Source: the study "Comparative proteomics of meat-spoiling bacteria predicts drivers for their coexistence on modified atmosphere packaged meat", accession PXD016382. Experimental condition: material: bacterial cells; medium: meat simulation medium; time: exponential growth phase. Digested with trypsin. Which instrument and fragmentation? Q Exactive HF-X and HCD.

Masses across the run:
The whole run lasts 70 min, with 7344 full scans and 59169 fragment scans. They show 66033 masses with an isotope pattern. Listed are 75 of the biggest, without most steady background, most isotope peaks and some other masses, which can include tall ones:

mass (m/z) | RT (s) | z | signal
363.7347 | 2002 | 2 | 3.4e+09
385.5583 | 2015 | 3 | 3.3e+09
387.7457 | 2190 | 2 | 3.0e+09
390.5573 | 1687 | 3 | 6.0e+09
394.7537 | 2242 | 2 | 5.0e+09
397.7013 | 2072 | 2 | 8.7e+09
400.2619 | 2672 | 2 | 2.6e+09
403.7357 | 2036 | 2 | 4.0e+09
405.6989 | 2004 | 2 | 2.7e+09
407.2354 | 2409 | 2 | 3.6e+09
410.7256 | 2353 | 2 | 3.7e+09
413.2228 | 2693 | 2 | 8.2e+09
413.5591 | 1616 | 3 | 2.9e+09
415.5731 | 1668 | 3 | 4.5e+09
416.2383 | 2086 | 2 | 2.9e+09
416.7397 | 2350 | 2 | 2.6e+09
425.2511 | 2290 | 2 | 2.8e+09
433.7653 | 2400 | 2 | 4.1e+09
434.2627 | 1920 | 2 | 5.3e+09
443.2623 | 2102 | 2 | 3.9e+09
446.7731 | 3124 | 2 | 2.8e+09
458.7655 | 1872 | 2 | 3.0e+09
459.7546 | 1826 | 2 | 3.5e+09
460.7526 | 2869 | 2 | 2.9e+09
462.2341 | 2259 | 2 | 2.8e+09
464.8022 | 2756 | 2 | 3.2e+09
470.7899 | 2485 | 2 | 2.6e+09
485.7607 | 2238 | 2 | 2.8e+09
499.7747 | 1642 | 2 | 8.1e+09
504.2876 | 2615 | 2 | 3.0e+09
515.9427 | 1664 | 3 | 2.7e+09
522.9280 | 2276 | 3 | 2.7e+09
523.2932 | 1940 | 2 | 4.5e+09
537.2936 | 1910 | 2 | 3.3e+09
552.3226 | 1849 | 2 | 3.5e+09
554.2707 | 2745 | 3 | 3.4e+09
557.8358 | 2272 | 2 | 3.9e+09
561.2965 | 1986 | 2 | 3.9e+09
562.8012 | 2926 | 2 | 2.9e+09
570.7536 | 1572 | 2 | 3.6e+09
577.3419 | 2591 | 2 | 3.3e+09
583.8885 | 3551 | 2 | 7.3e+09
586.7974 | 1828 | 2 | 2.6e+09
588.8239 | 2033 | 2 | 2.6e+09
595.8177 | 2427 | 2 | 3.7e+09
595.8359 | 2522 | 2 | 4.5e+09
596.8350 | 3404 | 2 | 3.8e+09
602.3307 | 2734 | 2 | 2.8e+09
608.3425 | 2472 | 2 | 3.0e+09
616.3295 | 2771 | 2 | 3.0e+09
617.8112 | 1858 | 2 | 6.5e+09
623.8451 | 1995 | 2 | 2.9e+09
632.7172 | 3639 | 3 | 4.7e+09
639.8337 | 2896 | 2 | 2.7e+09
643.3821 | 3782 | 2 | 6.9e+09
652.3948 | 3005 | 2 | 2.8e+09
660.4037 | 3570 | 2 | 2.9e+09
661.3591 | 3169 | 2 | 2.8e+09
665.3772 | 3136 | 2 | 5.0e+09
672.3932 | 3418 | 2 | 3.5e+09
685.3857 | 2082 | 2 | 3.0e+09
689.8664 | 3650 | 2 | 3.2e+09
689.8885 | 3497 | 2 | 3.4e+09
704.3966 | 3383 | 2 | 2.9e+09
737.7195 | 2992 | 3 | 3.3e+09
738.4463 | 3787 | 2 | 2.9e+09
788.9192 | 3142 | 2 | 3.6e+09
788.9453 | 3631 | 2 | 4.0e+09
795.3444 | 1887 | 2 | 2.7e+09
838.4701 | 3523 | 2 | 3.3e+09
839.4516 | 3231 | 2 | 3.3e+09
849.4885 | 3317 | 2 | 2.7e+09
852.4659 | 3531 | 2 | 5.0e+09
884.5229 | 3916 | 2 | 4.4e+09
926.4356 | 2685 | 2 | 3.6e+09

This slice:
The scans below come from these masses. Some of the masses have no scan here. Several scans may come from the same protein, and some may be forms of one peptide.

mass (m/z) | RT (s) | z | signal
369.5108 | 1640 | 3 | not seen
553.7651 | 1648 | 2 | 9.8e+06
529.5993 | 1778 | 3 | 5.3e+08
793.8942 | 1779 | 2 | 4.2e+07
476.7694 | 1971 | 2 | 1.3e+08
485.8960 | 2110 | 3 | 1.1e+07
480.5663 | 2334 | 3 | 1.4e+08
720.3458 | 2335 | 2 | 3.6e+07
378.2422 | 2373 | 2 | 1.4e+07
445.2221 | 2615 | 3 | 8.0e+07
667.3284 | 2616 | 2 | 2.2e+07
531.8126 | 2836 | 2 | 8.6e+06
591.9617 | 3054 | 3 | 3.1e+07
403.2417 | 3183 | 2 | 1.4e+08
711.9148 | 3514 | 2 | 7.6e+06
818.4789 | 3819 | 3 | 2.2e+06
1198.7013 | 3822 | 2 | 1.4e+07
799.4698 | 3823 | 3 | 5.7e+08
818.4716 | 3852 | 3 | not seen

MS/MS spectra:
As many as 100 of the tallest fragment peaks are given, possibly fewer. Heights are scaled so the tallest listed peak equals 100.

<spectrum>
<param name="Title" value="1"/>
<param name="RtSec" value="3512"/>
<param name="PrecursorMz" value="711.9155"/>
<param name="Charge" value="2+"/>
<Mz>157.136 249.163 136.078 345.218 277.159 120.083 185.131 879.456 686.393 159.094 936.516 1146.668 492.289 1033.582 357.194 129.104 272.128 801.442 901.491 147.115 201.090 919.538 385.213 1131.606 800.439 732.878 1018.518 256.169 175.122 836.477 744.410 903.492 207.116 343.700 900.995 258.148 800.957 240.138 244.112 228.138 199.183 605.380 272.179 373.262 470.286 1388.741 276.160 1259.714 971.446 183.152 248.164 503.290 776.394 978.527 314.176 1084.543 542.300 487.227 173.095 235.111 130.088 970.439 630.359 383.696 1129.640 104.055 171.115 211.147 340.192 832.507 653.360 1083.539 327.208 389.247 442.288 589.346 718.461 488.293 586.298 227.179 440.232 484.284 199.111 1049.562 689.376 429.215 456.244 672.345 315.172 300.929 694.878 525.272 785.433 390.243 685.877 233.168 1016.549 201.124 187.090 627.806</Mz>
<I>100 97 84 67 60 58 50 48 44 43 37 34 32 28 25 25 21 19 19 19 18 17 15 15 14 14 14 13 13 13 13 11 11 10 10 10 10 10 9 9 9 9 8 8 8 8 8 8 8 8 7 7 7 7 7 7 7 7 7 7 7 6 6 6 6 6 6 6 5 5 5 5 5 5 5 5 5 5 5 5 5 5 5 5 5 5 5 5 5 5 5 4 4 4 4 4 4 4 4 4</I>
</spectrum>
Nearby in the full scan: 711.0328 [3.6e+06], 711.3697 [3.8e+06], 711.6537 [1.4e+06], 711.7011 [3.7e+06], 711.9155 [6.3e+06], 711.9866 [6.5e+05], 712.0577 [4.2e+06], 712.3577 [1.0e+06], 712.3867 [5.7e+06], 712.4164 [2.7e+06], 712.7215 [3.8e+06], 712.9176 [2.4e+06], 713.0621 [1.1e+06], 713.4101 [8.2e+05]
Rank 1: YLLNSNLLFPTK - very strong
Peak labels: 120.083 = F immonium, 129.104 = y1-H2O, 130.088 = y1-NH3, 136.078 = Y immonium, 147.115 = y1, 248.164 = y2, 249.163 = a2, 277.159 = b2, 315.172 = internal-LNS, 327.208 = y3-H2O, 345.218 = y3, 390.243 = b3, 429.215 = internal-LNSN, 492.289 = y4, 605.380 = y5, 718.461 = y6, 800.439 = b7-H2O, 832.507 = y7, 919.538 = y8, 1016.549 = y9-NH3, 1033.582 = y9, 1129.640 = y10-NH3, 1146.668 = y10
Likely co-fragmented peptide: YADDKVMFLFTNPTDVVR [z=3] - 175.122 = y1, 235.111 = b2, 373.262 = y3, 488.293 = y4, 686.393 = y6, 901.491 = y8, 1083.539 = b9

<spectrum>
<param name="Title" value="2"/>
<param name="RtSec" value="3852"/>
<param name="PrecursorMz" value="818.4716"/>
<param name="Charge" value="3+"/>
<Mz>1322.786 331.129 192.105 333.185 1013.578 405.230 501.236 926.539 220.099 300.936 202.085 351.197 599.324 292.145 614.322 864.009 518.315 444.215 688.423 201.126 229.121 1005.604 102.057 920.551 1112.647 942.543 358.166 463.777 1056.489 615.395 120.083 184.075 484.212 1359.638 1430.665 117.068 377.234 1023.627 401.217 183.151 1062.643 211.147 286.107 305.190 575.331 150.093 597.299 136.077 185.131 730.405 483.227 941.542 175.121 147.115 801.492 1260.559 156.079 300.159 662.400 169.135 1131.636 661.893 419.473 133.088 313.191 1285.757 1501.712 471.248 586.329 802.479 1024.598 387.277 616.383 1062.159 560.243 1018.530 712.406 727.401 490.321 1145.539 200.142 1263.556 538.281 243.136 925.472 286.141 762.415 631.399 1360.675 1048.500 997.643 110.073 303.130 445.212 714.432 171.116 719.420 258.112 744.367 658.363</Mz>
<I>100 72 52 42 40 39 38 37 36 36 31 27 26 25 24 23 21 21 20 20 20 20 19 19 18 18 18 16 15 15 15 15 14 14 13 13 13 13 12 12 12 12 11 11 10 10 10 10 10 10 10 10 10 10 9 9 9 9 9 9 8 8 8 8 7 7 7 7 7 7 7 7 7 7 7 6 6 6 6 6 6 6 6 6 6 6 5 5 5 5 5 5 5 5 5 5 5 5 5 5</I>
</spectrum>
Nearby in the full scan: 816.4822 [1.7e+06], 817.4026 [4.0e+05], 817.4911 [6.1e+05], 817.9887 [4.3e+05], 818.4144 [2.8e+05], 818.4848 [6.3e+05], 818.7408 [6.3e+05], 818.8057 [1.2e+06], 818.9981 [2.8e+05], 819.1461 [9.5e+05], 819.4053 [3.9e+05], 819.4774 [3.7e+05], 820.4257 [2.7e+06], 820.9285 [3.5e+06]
Rank 1: (+57.02)-SGELGILPGHIPLVSPVDIDIVR - moderate
Peak labels: 102.057 = E immonium, 110.073 = H immonium, 117.068 = a1, 175.121 = y1, 184.075 = b2-H2O, 202.085 = b2, 292.145 = internal-PGH, 300.159 = internal-GEL, 331.129 = b3, 387.277 = y3, 405.230 = internal-LPGH, 444.215 = b4, 463.777 = y8++, 483.227 = b5-H2O, 501.236 = b5, 586.329 = a6, 614.322 = b6, 615.395 = y5, 661.893 = y12++, 662.400 = y12++ isotope, 712.406 = y6-H2O, 727.401 = b7, 864.009 = y16++, 920.551 = y17++, 926.539 = y8, 1005.604 = y19++, 1013.578 = y9, 1112.647 = y10, 1131.636 = b11, 1322.786 = y12

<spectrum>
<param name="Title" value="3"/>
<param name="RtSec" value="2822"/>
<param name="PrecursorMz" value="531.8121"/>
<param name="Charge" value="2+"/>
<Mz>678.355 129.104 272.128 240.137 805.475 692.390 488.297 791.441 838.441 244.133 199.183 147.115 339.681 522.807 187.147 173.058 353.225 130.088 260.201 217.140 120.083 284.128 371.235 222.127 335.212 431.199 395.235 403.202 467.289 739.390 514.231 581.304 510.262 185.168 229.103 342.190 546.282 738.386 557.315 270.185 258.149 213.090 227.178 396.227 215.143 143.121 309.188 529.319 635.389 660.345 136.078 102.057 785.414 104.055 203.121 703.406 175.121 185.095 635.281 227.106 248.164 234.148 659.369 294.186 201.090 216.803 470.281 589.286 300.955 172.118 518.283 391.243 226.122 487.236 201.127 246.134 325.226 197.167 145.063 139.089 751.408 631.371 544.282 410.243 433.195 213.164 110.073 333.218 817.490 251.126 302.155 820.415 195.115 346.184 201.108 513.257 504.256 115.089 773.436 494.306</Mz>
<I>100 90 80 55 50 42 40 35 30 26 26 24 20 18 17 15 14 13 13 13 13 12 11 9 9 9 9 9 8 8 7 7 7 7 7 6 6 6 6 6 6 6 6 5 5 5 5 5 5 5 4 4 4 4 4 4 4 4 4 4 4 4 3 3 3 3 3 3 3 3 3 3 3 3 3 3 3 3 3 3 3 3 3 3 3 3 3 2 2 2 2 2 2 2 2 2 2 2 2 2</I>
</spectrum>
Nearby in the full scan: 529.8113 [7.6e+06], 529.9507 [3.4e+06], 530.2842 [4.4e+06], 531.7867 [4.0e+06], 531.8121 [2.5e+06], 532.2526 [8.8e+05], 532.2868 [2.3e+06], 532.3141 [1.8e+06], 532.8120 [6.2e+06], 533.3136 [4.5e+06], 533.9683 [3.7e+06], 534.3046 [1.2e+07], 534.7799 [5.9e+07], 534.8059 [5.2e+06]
Rank 1: EKLGFPMLK - very strong
Peak labels: 102.057 = a1, 104.055 = M immonium, 120.083 = F immonium, 129.104 = y1-H2O, 130.088 = y1-NH3, 147.115 = y1, 240.137 = b2-H2O, 258.149 = b2, 260.201 = y2, 302.155 = internal-GFP, 342.190 = internal-PML, 353.225 = b3-H2O, 371.235 = b3, 391.243 = y3, 410.243 = b4-H2O, 433.195 = internal-GFPM, 467.289 = y8++, 488.297 = y4, 522.807 = precursor-H2O++, 557.315 = b5-H2O, 692.390 = y6, 785.414 = b7-H2O, 805.475 = y7
Likely co-fragmented peptide: DGVLPADFTK [z=2] - 173.058 = b2, 248.164 = y2, 272.128 = b3, 395.235 = y3, 510.262 = y4, 581.304 = y5, 678.355 = y6, 791.441 = y7

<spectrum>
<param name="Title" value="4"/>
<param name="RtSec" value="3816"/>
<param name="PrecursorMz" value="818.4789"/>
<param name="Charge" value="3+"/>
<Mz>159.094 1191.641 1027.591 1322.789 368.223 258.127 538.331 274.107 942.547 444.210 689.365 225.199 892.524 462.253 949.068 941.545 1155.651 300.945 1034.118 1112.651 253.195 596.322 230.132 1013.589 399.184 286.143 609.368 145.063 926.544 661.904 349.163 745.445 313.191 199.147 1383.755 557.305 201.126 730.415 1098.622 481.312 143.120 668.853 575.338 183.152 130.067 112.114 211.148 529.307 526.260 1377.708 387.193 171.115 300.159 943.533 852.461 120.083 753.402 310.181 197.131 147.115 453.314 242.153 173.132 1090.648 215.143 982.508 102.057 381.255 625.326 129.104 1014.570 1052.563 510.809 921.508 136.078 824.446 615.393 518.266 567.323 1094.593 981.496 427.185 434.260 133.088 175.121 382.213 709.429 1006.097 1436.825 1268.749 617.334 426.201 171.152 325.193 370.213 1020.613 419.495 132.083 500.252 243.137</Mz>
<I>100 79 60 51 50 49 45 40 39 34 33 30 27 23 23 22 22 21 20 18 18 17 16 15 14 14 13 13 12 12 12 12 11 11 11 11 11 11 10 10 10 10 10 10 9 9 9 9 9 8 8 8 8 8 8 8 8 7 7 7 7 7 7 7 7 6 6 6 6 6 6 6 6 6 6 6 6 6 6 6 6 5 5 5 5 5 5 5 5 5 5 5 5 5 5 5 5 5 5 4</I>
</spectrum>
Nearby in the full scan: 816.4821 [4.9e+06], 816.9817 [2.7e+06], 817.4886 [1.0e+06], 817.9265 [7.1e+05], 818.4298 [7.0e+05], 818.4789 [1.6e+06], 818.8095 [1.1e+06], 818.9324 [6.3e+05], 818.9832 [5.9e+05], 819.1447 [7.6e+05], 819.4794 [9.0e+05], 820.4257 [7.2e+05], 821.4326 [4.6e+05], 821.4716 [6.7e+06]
Rank 1: SGELGILPGH(+57.02)IPLVSPVDIDIVR - moderate
Peak labels: 102.057 = E immonium, 145.063 = b2, 175.121 = y1, 274.107 = b3, 300.159 = internal-GEL, 381.255 = internal-GILP, 387.193 = b4, 426.201 = b5-H2O, 444.210 = b5, 462.253 = internal-LPGH(+57.02), 557.305 = b11-H2O++, 615.393 = y5, 661.904 = y12++, 709.429 = y13-H2O++, 730.415 = y6, 892.524 = y16++, 926.544 = y8, 949.068 = y17++, 1013.589 = y9, 1034.118 = y19++, 1090.648 = y20++, 1112.651 = y10, 1322.789 = y12

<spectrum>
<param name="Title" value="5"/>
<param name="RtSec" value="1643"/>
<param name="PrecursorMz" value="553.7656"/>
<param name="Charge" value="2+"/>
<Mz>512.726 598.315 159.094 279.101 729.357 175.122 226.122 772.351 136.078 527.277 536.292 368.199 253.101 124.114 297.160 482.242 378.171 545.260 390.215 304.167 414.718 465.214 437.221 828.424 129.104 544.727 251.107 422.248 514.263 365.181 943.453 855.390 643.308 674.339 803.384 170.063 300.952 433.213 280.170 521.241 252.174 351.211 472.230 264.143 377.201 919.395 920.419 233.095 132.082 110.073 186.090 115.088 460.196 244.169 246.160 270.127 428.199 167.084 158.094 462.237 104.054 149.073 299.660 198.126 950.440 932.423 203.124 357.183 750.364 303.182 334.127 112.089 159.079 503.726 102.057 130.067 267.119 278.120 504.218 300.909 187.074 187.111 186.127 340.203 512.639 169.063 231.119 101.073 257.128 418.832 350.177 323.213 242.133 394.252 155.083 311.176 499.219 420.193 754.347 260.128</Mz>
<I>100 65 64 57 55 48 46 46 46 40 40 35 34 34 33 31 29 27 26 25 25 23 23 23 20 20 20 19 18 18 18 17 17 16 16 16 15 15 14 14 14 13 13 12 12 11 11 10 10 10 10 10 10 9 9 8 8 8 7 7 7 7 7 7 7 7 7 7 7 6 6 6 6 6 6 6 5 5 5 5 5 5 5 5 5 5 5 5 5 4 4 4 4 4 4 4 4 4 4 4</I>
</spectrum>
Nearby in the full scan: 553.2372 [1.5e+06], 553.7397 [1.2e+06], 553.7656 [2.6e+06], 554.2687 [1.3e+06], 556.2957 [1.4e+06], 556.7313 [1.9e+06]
Rank 1: YDVMAHSQR - very strong
Peak labels: 101.073 = Q immonium, 104.054 = M immonium, 110.073 = H immonium, 112.089 = R-NH3 immonium, 136.078 = Y immonium, 158.094 = y1-NH3, 175.122 = y1, 251.107 = a2, 264.143 = y4++, 279.101 = b2, 299.660 = y5++, 303.182 = y2, 350.177 = a3, 365.181 = y6++, 378.171 = b3, 390.215 = y3, 414.718 = y7++, 472.230 = y8++, 527.277 = y4, 598.315 = y5, 729.357 = y6, 828.424 = y7, 943.453 = y8
Likely co-fragmented peptide: WM(+15.99)EEHMAR [z=2] - 246.160 = y2, 334.127 = b2, 377.201 = y3, 514.263 = y4, 643.308 = y5, 772.351 = y6, 919.395 = y7

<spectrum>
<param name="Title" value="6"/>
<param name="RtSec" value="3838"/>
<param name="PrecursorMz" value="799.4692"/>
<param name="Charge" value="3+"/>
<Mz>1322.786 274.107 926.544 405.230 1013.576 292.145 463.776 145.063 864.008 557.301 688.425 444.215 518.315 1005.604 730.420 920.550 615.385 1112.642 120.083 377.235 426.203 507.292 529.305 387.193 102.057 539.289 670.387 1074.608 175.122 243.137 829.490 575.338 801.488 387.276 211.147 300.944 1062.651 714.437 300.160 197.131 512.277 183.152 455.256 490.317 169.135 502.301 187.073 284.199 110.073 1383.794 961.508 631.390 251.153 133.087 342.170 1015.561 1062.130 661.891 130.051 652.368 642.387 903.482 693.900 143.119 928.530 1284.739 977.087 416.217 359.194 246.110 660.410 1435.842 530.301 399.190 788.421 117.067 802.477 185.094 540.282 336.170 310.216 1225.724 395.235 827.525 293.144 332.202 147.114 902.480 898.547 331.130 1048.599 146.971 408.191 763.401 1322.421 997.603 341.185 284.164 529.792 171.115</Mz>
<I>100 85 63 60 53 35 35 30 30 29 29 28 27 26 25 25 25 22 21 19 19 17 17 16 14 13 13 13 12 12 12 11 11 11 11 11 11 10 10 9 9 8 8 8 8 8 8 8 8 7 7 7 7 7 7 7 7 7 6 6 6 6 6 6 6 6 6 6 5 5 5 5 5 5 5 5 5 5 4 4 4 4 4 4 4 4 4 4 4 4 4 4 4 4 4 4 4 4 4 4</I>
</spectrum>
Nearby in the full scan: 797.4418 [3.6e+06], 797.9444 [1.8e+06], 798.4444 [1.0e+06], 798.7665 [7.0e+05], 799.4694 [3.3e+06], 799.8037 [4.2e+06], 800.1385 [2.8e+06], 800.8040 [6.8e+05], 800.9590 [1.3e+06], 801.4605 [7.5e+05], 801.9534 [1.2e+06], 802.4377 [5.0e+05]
Rank 1: SGELGILPGHIPLVSPVDIDIVR - very strong
Peak labels: 102.057 = E immonium, 110.073 = H immonium, 117.067 = a2, 143.119 = internal-LG-CO, 145.063 = b2, 169.135 = internal-PV-CO, 171.115 = internal-LG, 175.122 = y1, 183.152 = internal-LP-CO, 185.094 = internal-SP, 187.073 = internal-GE, 197.131 = internal-PV, 211.147 = internal-LP, 243.137 = internal-EL, 246.110 = a3, 251.153 = internal-HI, 274.107 = b3, 284.164 = internal-VSP, 284.199 = internal-LGI, 292.145 = internal-PGH, 300.160 = internal-GEL, 310.216 = internal-PLV, 387.193 = b4, 387.276 = y3, 399.190 = internal-SPVD, 405.230 = internal-LPGH, 416.217 = a5, 426.203 = b5-H2O, 444.215 = b5, 455.256 = y8-NH3++, 463.776 = y8++, 502.301 = y4, 507.292 = y9++, 529.305 = a6, 539.289 = b6-H2O, 557.301 = b6, 615.385 = y5, 642.387 = a7, 652.368 = b7-H2O, 661.891 = y12++, 670.387 = b7, 730.420 = y6, 829.490 = y7, 864.008 = y16++, 920.550 = y17++, 926.544 = y8, 977.087 = y18++, 1005.604 = y19++, 1013.576 = y9, 1074.608 = b11, 1112.642 = y10, 1225.724 = y11, 1284.739 = b13, 1322.786 = y12

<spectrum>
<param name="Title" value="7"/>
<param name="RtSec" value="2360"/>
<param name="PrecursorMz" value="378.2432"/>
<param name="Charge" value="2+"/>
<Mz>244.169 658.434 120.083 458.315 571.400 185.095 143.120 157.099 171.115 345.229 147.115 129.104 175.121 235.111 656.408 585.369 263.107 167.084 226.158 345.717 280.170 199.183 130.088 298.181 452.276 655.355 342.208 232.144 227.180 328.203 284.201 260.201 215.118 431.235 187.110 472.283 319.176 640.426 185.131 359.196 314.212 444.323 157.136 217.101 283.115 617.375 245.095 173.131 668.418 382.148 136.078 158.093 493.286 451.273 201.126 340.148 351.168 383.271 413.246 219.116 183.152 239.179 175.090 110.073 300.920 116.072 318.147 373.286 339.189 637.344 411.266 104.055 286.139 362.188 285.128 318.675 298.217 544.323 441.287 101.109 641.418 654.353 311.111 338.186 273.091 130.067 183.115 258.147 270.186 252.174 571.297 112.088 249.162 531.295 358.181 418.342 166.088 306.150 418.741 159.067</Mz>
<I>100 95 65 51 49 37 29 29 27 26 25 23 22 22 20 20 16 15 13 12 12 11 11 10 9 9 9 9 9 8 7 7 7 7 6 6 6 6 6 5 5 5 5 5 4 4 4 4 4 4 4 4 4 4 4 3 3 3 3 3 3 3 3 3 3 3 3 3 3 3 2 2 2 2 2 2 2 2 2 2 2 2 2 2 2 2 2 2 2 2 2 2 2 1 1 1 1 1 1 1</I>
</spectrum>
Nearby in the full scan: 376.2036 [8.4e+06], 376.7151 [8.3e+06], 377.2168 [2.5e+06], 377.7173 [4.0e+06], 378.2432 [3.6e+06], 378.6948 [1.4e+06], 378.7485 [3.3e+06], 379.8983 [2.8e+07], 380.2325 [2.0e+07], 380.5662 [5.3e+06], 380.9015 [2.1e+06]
Rank 1: no confident match

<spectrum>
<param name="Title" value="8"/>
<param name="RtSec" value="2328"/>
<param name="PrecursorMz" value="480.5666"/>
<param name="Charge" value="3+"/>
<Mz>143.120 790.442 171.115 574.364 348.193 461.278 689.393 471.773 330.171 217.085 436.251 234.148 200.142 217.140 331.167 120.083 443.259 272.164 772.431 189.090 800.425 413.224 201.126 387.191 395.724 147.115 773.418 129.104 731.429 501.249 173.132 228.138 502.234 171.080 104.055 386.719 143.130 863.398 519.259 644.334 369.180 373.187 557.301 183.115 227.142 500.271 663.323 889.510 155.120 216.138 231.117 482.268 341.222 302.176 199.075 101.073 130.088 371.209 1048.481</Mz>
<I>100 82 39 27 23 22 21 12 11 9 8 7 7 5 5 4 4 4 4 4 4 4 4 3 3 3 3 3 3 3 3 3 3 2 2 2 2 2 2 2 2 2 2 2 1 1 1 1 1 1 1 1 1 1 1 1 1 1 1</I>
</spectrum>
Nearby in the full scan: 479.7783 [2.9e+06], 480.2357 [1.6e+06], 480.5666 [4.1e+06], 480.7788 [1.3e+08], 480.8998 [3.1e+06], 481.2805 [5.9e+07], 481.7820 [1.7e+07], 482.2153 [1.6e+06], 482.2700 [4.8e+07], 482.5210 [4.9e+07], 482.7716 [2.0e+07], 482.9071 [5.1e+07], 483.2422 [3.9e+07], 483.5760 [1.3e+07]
Rank 1: MLFGQAEYEHSK - strong
Peak labels: 101.073 = Q immonium, 104.055 = M immonium, 120.083 = F immonium, 129.104 = y1-H2O, 130.088 = y1-NH3, 147.115 = y1, 216.138 = y2-H2O, 217.140 = a2, 234.148 = y2, 371.209 = y3, 663.323 = y5, 863.398 = y7, 1048.481 = y9
Likely co-fragmented peptide: AVTDIINSK [z=2] - 171.115 = b2, 272.164 = b3, 348.193 = y3, 387.191 = b4, 461.278 = y4, 574.364 = y5, 689.393 = y6, 790.442 = y7, 889.510 = y8

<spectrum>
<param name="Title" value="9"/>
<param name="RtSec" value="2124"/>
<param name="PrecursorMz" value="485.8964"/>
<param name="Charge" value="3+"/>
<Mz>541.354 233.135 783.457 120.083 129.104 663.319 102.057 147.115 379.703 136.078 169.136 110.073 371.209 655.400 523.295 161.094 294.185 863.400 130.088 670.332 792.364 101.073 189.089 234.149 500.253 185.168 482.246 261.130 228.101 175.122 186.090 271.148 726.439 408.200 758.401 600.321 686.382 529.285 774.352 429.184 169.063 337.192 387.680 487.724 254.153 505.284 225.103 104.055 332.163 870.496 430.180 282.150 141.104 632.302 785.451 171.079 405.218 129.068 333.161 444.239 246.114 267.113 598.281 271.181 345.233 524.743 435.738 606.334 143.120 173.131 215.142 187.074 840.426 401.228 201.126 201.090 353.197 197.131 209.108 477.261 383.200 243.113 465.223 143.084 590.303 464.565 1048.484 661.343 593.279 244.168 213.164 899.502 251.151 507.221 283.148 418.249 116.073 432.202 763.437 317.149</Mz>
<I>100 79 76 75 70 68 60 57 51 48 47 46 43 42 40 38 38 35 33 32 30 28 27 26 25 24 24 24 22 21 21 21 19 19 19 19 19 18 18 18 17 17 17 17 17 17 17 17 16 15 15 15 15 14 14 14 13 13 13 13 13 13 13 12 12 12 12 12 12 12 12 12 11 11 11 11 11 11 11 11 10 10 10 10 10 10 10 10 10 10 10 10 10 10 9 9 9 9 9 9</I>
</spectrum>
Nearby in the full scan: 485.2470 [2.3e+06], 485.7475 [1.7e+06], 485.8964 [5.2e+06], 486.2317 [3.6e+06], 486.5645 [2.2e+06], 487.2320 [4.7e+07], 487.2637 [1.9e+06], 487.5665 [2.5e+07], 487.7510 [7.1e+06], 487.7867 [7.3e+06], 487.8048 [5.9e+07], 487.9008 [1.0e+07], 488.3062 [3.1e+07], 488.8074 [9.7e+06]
Relative to scan 8, this peptide measures about 15.99 Da heavier. Shared peaks include that scan's y1, y2, y3, y5, y7 and y9.
Rank 1: M(+15.99)LFGQAEYEHSK - very strong
Peak labels: 101.073 = Q immonium, 102.057 = E immonium, 104.055 = M immonium, 110.073 = H immonium, 120.083 = F immonium, 129.104 = y1-H2O, 130.088 = y1-NH3, 136.078 = Y immonium, 147.115 = y1, 197.131 = b2-CH4SO, 233.135 = a2, 234.149 = y2, 261.130 = b2, 332.163 = y5++, 333.161 = internal-FGQ, 353.197 = y3-H2O, 371.209 = y3, 387.680 = y6-H2O++, 408.200 = b3, 430.180 = internal-YEH, 432.202 = y7++, 464.565 = precursor-CH4SO+++, 465.223 = b4, 482.246 = y4-H2O, 487.724 = y8-NH3++, 500.253 = y4, 524.743 = y9++, 529.285 = b5-CH4SO, 593.279 = b5, 598.281 = y10++, 600.321 = b6-CH4SO, 663.319 = y5, 774.352 = y6-H2O, 792.364 = y6, 863.400 = y7, 1048.484 = y9

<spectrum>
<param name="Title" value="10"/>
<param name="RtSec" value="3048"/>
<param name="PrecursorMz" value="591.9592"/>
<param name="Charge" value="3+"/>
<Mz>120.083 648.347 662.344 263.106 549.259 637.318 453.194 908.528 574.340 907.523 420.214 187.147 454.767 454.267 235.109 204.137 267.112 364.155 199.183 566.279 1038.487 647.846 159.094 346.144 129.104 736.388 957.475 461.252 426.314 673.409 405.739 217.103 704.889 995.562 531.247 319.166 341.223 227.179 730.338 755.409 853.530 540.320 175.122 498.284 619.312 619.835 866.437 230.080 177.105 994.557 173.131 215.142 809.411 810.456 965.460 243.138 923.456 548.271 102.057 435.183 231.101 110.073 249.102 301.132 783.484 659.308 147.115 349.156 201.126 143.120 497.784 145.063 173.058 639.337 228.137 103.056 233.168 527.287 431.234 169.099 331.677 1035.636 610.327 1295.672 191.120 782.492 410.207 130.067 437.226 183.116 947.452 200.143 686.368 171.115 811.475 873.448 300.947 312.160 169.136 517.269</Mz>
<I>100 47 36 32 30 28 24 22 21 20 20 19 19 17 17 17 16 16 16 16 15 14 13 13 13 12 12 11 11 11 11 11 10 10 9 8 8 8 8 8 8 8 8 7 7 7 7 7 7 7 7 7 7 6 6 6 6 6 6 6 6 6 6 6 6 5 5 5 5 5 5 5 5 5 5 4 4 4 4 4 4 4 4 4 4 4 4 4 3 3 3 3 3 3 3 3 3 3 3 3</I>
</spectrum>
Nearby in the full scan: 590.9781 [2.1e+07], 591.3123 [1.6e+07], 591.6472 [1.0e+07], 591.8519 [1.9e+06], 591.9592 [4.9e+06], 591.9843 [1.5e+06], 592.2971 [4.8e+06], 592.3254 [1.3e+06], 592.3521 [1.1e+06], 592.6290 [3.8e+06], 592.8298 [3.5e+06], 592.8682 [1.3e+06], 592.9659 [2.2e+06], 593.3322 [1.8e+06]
Rank 1: EHWIAVN(+0.98)GGFLETDGK - very strong
Peak labels: 102.057 = a1, 110.073 = H immonium, 120.083 = F immonium, 129.104 = y1-H2O, 147.115 = y1, 159.094 = W immonium, 204.137 = y2, 230.080 = internal-N(+0.98)GG, 249.102 = b2-H2O, 267.112 = b2, 319.166 = y3, 331.677 = y6++, 420.214 = y4, 435.183 = b3-H2O, 453.194 = b3, 531.247 = y5-H2O, 548.271 = b4-H2O, 549.259 = y5, 566.279 = b4, 619.312 = b5-H2O, 637.318 = b5, 662.344 = y6, 736.388 = b6, 809.411 = y7, 866.437 = y8, 923.456 = y9, 947.452 = b9-H2O, 965.460 = b9, 1038.487 = y10

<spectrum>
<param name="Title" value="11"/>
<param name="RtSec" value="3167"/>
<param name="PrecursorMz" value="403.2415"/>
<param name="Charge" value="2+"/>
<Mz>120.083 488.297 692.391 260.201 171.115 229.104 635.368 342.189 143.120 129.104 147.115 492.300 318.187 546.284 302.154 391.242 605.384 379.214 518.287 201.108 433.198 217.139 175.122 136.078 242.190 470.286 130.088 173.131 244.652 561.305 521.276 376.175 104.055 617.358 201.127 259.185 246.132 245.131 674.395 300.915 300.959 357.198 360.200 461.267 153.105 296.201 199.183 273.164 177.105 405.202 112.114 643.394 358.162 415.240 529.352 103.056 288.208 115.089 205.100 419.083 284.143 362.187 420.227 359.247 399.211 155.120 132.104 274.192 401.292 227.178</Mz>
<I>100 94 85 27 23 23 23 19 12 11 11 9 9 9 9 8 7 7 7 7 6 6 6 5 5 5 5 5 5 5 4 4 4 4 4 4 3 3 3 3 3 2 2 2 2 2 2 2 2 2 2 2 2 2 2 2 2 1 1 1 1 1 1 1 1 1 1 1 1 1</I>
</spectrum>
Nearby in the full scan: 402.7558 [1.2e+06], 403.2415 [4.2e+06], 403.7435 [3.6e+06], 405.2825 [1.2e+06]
Relative to scan 3, this peptide measures about 257.14 Da lighter. Shared peaks include scan 3's y1, y2, y3, y4 and y6.
Rank 1: LGFPMLK - very strong
Peak labels: 104.055 = M immonium, 120.083 = F immonium, 129.104 = y1-H2O, 130.088 = y1-NH3, 143.120 = a2, 147.115 = y1, 153.105 = b2-H2O, 171.115 = b2, 177.105 = internal-GF-CO, 201.108 = internal-PM-CO, 205.100 = internal-GF, 229.104 = internal-PM, 242.190 = y2-H2O, 244.652 = y4++, 245.131 = internal-FP, 260.201 = y2, 302.154 = internal-GFP, 318.187 = b3, 342.189 = internal-PML, 376.175 = internal-FPM, 391.242 = y3, 415.240 = b4, 433.198 = internal-GFPM, 470.286 = y4-H2O, 488.297 = y4, 518.287 = a5, 546.284 = b5, 635.368 = y5, 692.391 = y6

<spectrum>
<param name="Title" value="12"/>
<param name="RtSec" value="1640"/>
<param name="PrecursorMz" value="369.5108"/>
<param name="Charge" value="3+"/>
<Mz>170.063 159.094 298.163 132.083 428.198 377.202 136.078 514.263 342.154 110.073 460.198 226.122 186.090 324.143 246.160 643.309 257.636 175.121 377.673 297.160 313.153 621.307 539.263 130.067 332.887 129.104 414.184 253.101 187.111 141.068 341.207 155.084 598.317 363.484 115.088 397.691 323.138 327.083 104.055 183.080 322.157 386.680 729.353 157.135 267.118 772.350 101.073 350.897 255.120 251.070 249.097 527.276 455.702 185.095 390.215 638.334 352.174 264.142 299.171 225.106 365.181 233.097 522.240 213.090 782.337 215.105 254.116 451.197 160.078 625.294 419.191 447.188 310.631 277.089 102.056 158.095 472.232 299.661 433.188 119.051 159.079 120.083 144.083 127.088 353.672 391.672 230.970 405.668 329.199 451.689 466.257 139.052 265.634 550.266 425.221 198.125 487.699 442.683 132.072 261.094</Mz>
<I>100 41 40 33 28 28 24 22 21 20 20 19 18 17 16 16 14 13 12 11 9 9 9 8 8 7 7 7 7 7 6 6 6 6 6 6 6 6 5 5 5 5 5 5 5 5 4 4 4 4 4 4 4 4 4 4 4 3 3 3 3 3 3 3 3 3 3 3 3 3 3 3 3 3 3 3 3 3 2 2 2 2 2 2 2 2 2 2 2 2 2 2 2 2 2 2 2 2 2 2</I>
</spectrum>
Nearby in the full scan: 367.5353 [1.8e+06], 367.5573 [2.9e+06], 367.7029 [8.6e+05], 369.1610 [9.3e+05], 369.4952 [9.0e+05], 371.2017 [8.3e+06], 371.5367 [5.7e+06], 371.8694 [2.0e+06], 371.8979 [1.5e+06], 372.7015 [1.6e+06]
The same neutral mass as scan 5, in a different charge state and at about the same time. Shared peaks include that scan's y3, y4, y4++, y5, y5++, y6, y6++ and y8++.
Rank 1: YDVMAHSQR - strong
Peak labels: 101.073 = Q immonium, 104.055 = M immonium, 110.073 = H immonium, 136.078 = Y immonium, 158.095 = y1-NH3, 175.121 = y1, 261.094 = b2-H2O, 264.142 = y4++, 299.661 = y5++, 365.181 = y6++, 390.215 = y3, 472.232 = y8++, 527.276 = y4, 598.317 = y5, 729.353 = y6
Likely co-fragmented peptide: WM(+15.99)EEHMAR [z=3] - 246.160 = y2, 377.202 = y3, 514.263 = y4, 643.309 = y5, 772.350 = y6

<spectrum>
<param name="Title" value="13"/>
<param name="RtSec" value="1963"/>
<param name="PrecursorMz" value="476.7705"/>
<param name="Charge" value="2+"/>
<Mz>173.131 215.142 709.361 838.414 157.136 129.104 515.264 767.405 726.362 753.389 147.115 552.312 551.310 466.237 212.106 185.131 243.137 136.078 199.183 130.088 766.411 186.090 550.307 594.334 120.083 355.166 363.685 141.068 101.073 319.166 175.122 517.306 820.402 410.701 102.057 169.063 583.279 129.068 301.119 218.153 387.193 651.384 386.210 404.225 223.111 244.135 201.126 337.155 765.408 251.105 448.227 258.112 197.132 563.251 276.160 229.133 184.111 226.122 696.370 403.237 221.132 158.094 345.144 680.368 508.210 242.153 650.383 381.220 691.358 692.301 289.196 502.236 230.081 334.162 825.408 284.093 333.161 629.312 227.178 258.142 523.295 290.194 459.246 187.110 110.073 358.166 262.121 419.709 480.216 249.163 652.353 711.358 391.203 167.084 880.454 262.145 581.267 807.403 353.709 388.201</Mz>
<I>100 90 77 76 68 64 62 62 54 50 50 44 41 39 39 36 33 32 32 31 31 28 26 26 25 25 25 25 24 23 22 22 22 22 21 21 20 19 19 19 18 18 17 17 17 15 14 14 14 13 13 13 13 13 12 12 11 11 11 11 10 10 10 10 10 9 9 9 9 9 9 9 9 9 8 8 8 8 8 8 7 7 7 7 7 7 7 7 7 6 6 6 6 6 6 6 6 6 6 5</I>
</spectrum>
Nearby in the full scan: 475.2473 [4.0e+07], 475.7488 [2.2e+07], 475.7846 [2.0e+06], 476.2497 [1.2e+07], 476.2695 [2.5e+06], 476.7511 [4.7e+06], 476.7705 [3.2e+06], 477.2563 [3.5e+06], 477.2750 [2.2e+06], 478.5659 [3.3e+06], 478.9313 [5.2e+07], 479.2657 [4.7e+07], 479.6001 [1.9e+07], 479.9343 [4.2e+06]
Rank 1: LASYIQEK isolated at M+1 - very strong
Peak labels: 101.073 = Q immonium, 102.057 = E immonium, 129.104 = y1-H2O, 130.088 = y1-NH3, 136.078 = Y immonium, 147.115 = y1, 157.136 = a2, 185.131 = b2, 276.160 = y2, 386.210 = y3-H2O, 387.193 = y3-NH3, 517.306 = y4, 680.368 = y5, 767.405 = y6

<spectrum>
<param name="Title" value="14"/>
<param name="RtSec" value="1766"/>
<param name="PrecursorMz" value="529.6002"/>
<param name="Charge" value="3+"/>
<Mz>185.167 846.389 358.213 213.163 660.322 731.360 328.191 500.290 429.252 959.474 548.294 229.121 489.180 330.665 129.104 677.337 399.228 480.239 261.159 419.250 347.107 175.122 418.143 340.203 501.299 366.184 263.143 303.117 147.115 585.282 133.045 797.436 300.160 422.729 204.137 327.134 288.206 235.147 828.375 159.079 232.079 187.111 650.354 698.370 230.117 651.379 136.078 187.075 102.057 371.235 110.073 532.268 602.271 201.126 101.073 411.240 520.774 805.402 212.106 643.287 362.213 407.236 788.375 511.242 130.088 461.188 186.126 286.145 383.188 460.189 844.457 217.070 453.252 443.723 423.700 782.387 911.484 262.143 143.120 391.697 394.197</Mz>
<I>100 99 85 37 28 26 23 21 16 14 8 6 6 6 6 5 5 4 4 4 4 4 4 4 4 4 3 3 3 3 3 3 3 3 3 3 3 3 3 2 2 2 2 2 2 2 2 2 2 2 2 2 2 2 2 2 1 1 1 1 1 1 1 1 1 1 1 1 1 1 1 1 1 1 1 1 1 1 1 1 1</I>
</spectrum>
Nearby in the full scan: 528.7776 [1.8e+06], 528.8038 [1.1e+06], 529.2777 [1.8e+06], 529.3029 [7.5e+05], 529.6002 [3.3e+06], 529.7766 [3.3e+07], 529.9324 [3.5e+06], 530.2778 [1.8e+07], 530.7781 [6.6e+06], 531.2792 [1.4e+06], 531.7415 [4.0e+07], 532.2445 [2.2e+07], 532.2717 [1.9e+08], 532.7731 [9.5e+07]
Rank 1: LTHTQSNQEEMLR - strong
Peak labels: 101.073 = Q immonium, 102.057 = E immonium, 110.073 = H immonium, 175.122 = y1, 288.206 = y2, 330.665 = y5-NH3++, 383.188 = b7-NH3++, 391.697 = b7++, 394.197 = y6-H2O++, 419.250 = y3, 453.252 = b4, 511.242 = b9-H2O++, 548.294 = y4, 677.337 = y5, 782.387 = b7, 788.375 = y6-NH3, 805.402 = y6
Likely co-fragmented peptide: VLDAC(+57.02)AAPGGK [z=2] - 147.115 = y1, 204.137 = y2, 213.163 = b2, 261.159 = y3, 328.191 = b3, 358.213 = y4, 399.228 = b4, 429.252 = y5, 500.290 = y6, 660.322 = y7, 731.360 = y8, 846.389 = y9, 959.474 = y10

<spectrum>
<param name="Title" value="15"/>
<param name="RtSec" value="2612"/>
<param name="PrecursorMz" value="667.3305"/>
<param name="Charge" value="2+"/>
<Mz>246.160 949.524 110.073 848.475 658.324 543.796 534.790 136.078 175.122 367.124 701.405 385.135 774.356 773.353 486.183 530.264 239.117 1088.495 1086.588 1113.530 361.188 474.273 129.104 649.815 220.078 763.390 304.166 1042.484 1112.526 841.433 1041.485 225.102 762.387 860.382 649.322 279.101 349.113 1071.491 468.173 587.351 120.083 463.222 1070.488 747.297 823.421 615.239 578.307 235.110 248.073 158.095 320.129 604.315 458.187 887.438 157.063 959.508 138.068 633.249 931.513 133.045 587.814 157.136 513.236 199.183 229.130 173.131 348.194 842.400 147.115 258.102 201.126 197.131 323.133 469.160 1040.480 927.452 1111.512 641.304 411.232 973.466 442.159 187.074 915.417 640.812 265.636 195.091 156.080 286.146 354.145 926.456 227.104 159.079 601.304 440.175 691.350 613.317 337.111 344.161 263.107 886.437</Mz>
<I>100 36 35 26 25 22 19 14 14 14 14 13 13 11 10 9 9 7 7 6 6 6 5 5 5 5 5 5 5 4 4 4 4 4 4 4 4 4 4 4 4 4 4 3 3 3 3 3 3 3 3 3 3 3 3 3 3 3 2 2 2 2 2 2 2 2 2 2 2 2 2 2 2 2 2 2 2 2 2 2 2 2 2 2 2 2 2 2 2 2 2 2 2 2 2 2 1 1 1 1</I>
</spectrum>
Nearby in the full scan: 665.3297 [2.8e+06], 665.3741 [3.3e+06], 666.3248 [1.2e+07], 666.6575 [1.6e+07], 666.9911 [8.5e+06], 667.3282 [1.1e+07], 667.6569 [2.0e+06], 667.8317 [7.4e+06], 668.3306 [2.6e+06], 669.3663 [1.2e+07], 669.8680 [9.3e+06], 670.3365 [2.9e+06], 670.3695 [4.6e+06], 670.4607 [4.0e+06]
Rank 1: C(+57.02)SHTFNLLDAR - very strong
Peak labels: 110.073 = H immonium, 120.083 = F immonium, 133.045 = a1, 158.095 = y1-NH3, 159.079 = internal-DA-CO, 175.122 = y1, 187.074 = internal-DA, 220.078 = a2, 225.102 = internal-SH, 229.130 = y2-NH3, 239.117 = internal-HT, 246.160 = y2, 248.073 = b2, 344.161 = y3-NH3, 361.188 = y3, 367.124 = b3-H2O, 385.135 = b3, 458.187 = a4, 468.173 = b4-H2O, 474.273 = y4, 486.183 = b4, 534.790 = y9-H2O++, 543.796 = y9++, 578.307 = y10-H2O++, 615.239 = b5-H2O, 633.249 = b5, 658.324 = precursor-H2O++, 701.405 = y6, 747.297 = b6, 848.475 = y7, 860.382 = b7, 931.513 = y8-H2O, 949.524 = y8, 973.466 = b8, 1070.488 = b9-H2O, 1071.491 = b9-H2O isotope, 1086.588 = y9, 1088.495 = b9
Likely co-fragmented peptide: KGFAEASAYDAIDGAPEER [z=3] - 304.166 = y2, 530.264 = y4, 601.304 = y5, 604.315 = b6, 691.350 = b7, 762.387 = b8, 773.353 = y7, 886.437 = y8, 1040.480 = b10

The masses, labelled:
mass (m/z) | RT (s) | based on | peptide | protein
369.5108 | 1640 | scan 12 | YDVMAHSQR | DUF1722 domain-containing protein (A0A1D2LNU4)
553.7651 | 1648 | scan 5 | YDVMAHSQR | DUF1722 domain-containing protein (A0A1D2LNU4)
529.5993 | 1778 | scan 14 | LTHTQSNQEEMLR | atpC
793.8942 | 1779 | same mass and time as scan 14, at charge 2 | LTHTQSNQEEMLR | atpC
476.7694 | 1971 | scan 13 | LASYIQEK isolated at M+1 | glyQ
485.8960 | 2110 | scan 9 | M(+15.99)LFGQAEYEHSK | glyQ
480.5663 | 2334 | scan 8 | MLFGQAEYEHSK | glyQ
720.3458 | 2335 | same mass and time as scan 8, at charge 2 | MLFGQAEYEHSK | glyQ
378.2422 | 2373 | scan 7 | no label | -
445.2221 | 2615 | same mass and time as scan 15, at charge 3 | C(+57.02)SHTFNLLDAR | glyQ
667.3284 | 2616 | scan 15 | C(+57.02)SHTFNLLDAR | glyQ
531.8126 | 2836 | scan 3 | EKLGFPMLK | glyQ
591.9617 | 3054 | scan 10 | EHWIAVN(+0.98)GGFLETDGK | atpC
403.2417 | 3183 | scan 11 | LGFPMLK | glyQ
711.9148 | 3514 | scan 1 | YLLNSNLLFPTK | DUF1722 domain-containing protein (A0A1D2LNU4)
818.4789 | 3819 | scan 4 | SGELGILPGH(+57.02)IPLVSPVDIDIVR (uncertain) | atpC, if the peptide is right
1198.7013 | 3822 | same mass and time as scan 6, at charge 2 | SGELGILPGHIPLVSPVDIDIVR | atpC
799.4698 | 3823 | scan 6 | SGELGILPGHIPLVSPVDIDIVR | atpC
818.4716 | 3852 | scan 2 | (+57.02)-SGELGILPGHIPLVSPVDIDIVR (uncertain) | atpC, if the peptide is right

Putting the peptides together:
- Scans 1, 5 and 12: 2 peptides of DUF1722 domain-containing protein (CNY62_05120, A0A1D2LNU4). These scans cover residues 16-24 and 115-126 of its 130 residues.
- Scans 3, 8, 9, 11, 13 and 15: 5 peptides of Glycine--tRNA ligase alpha subunit (glyQ, A0A1D2K7X4). These scans cover residues 164-171, 187-198, 239-249 and 280-288 of its 291 residues.
- Scans 6, 10 and 14: 3 peptides of ATP synthase epsilon chain (atpC, A0A1D2LG01). These scans cover residues 29-51, 59-74 and 105-117 of its 135 residues. Scans 2 and 4 may belong here too.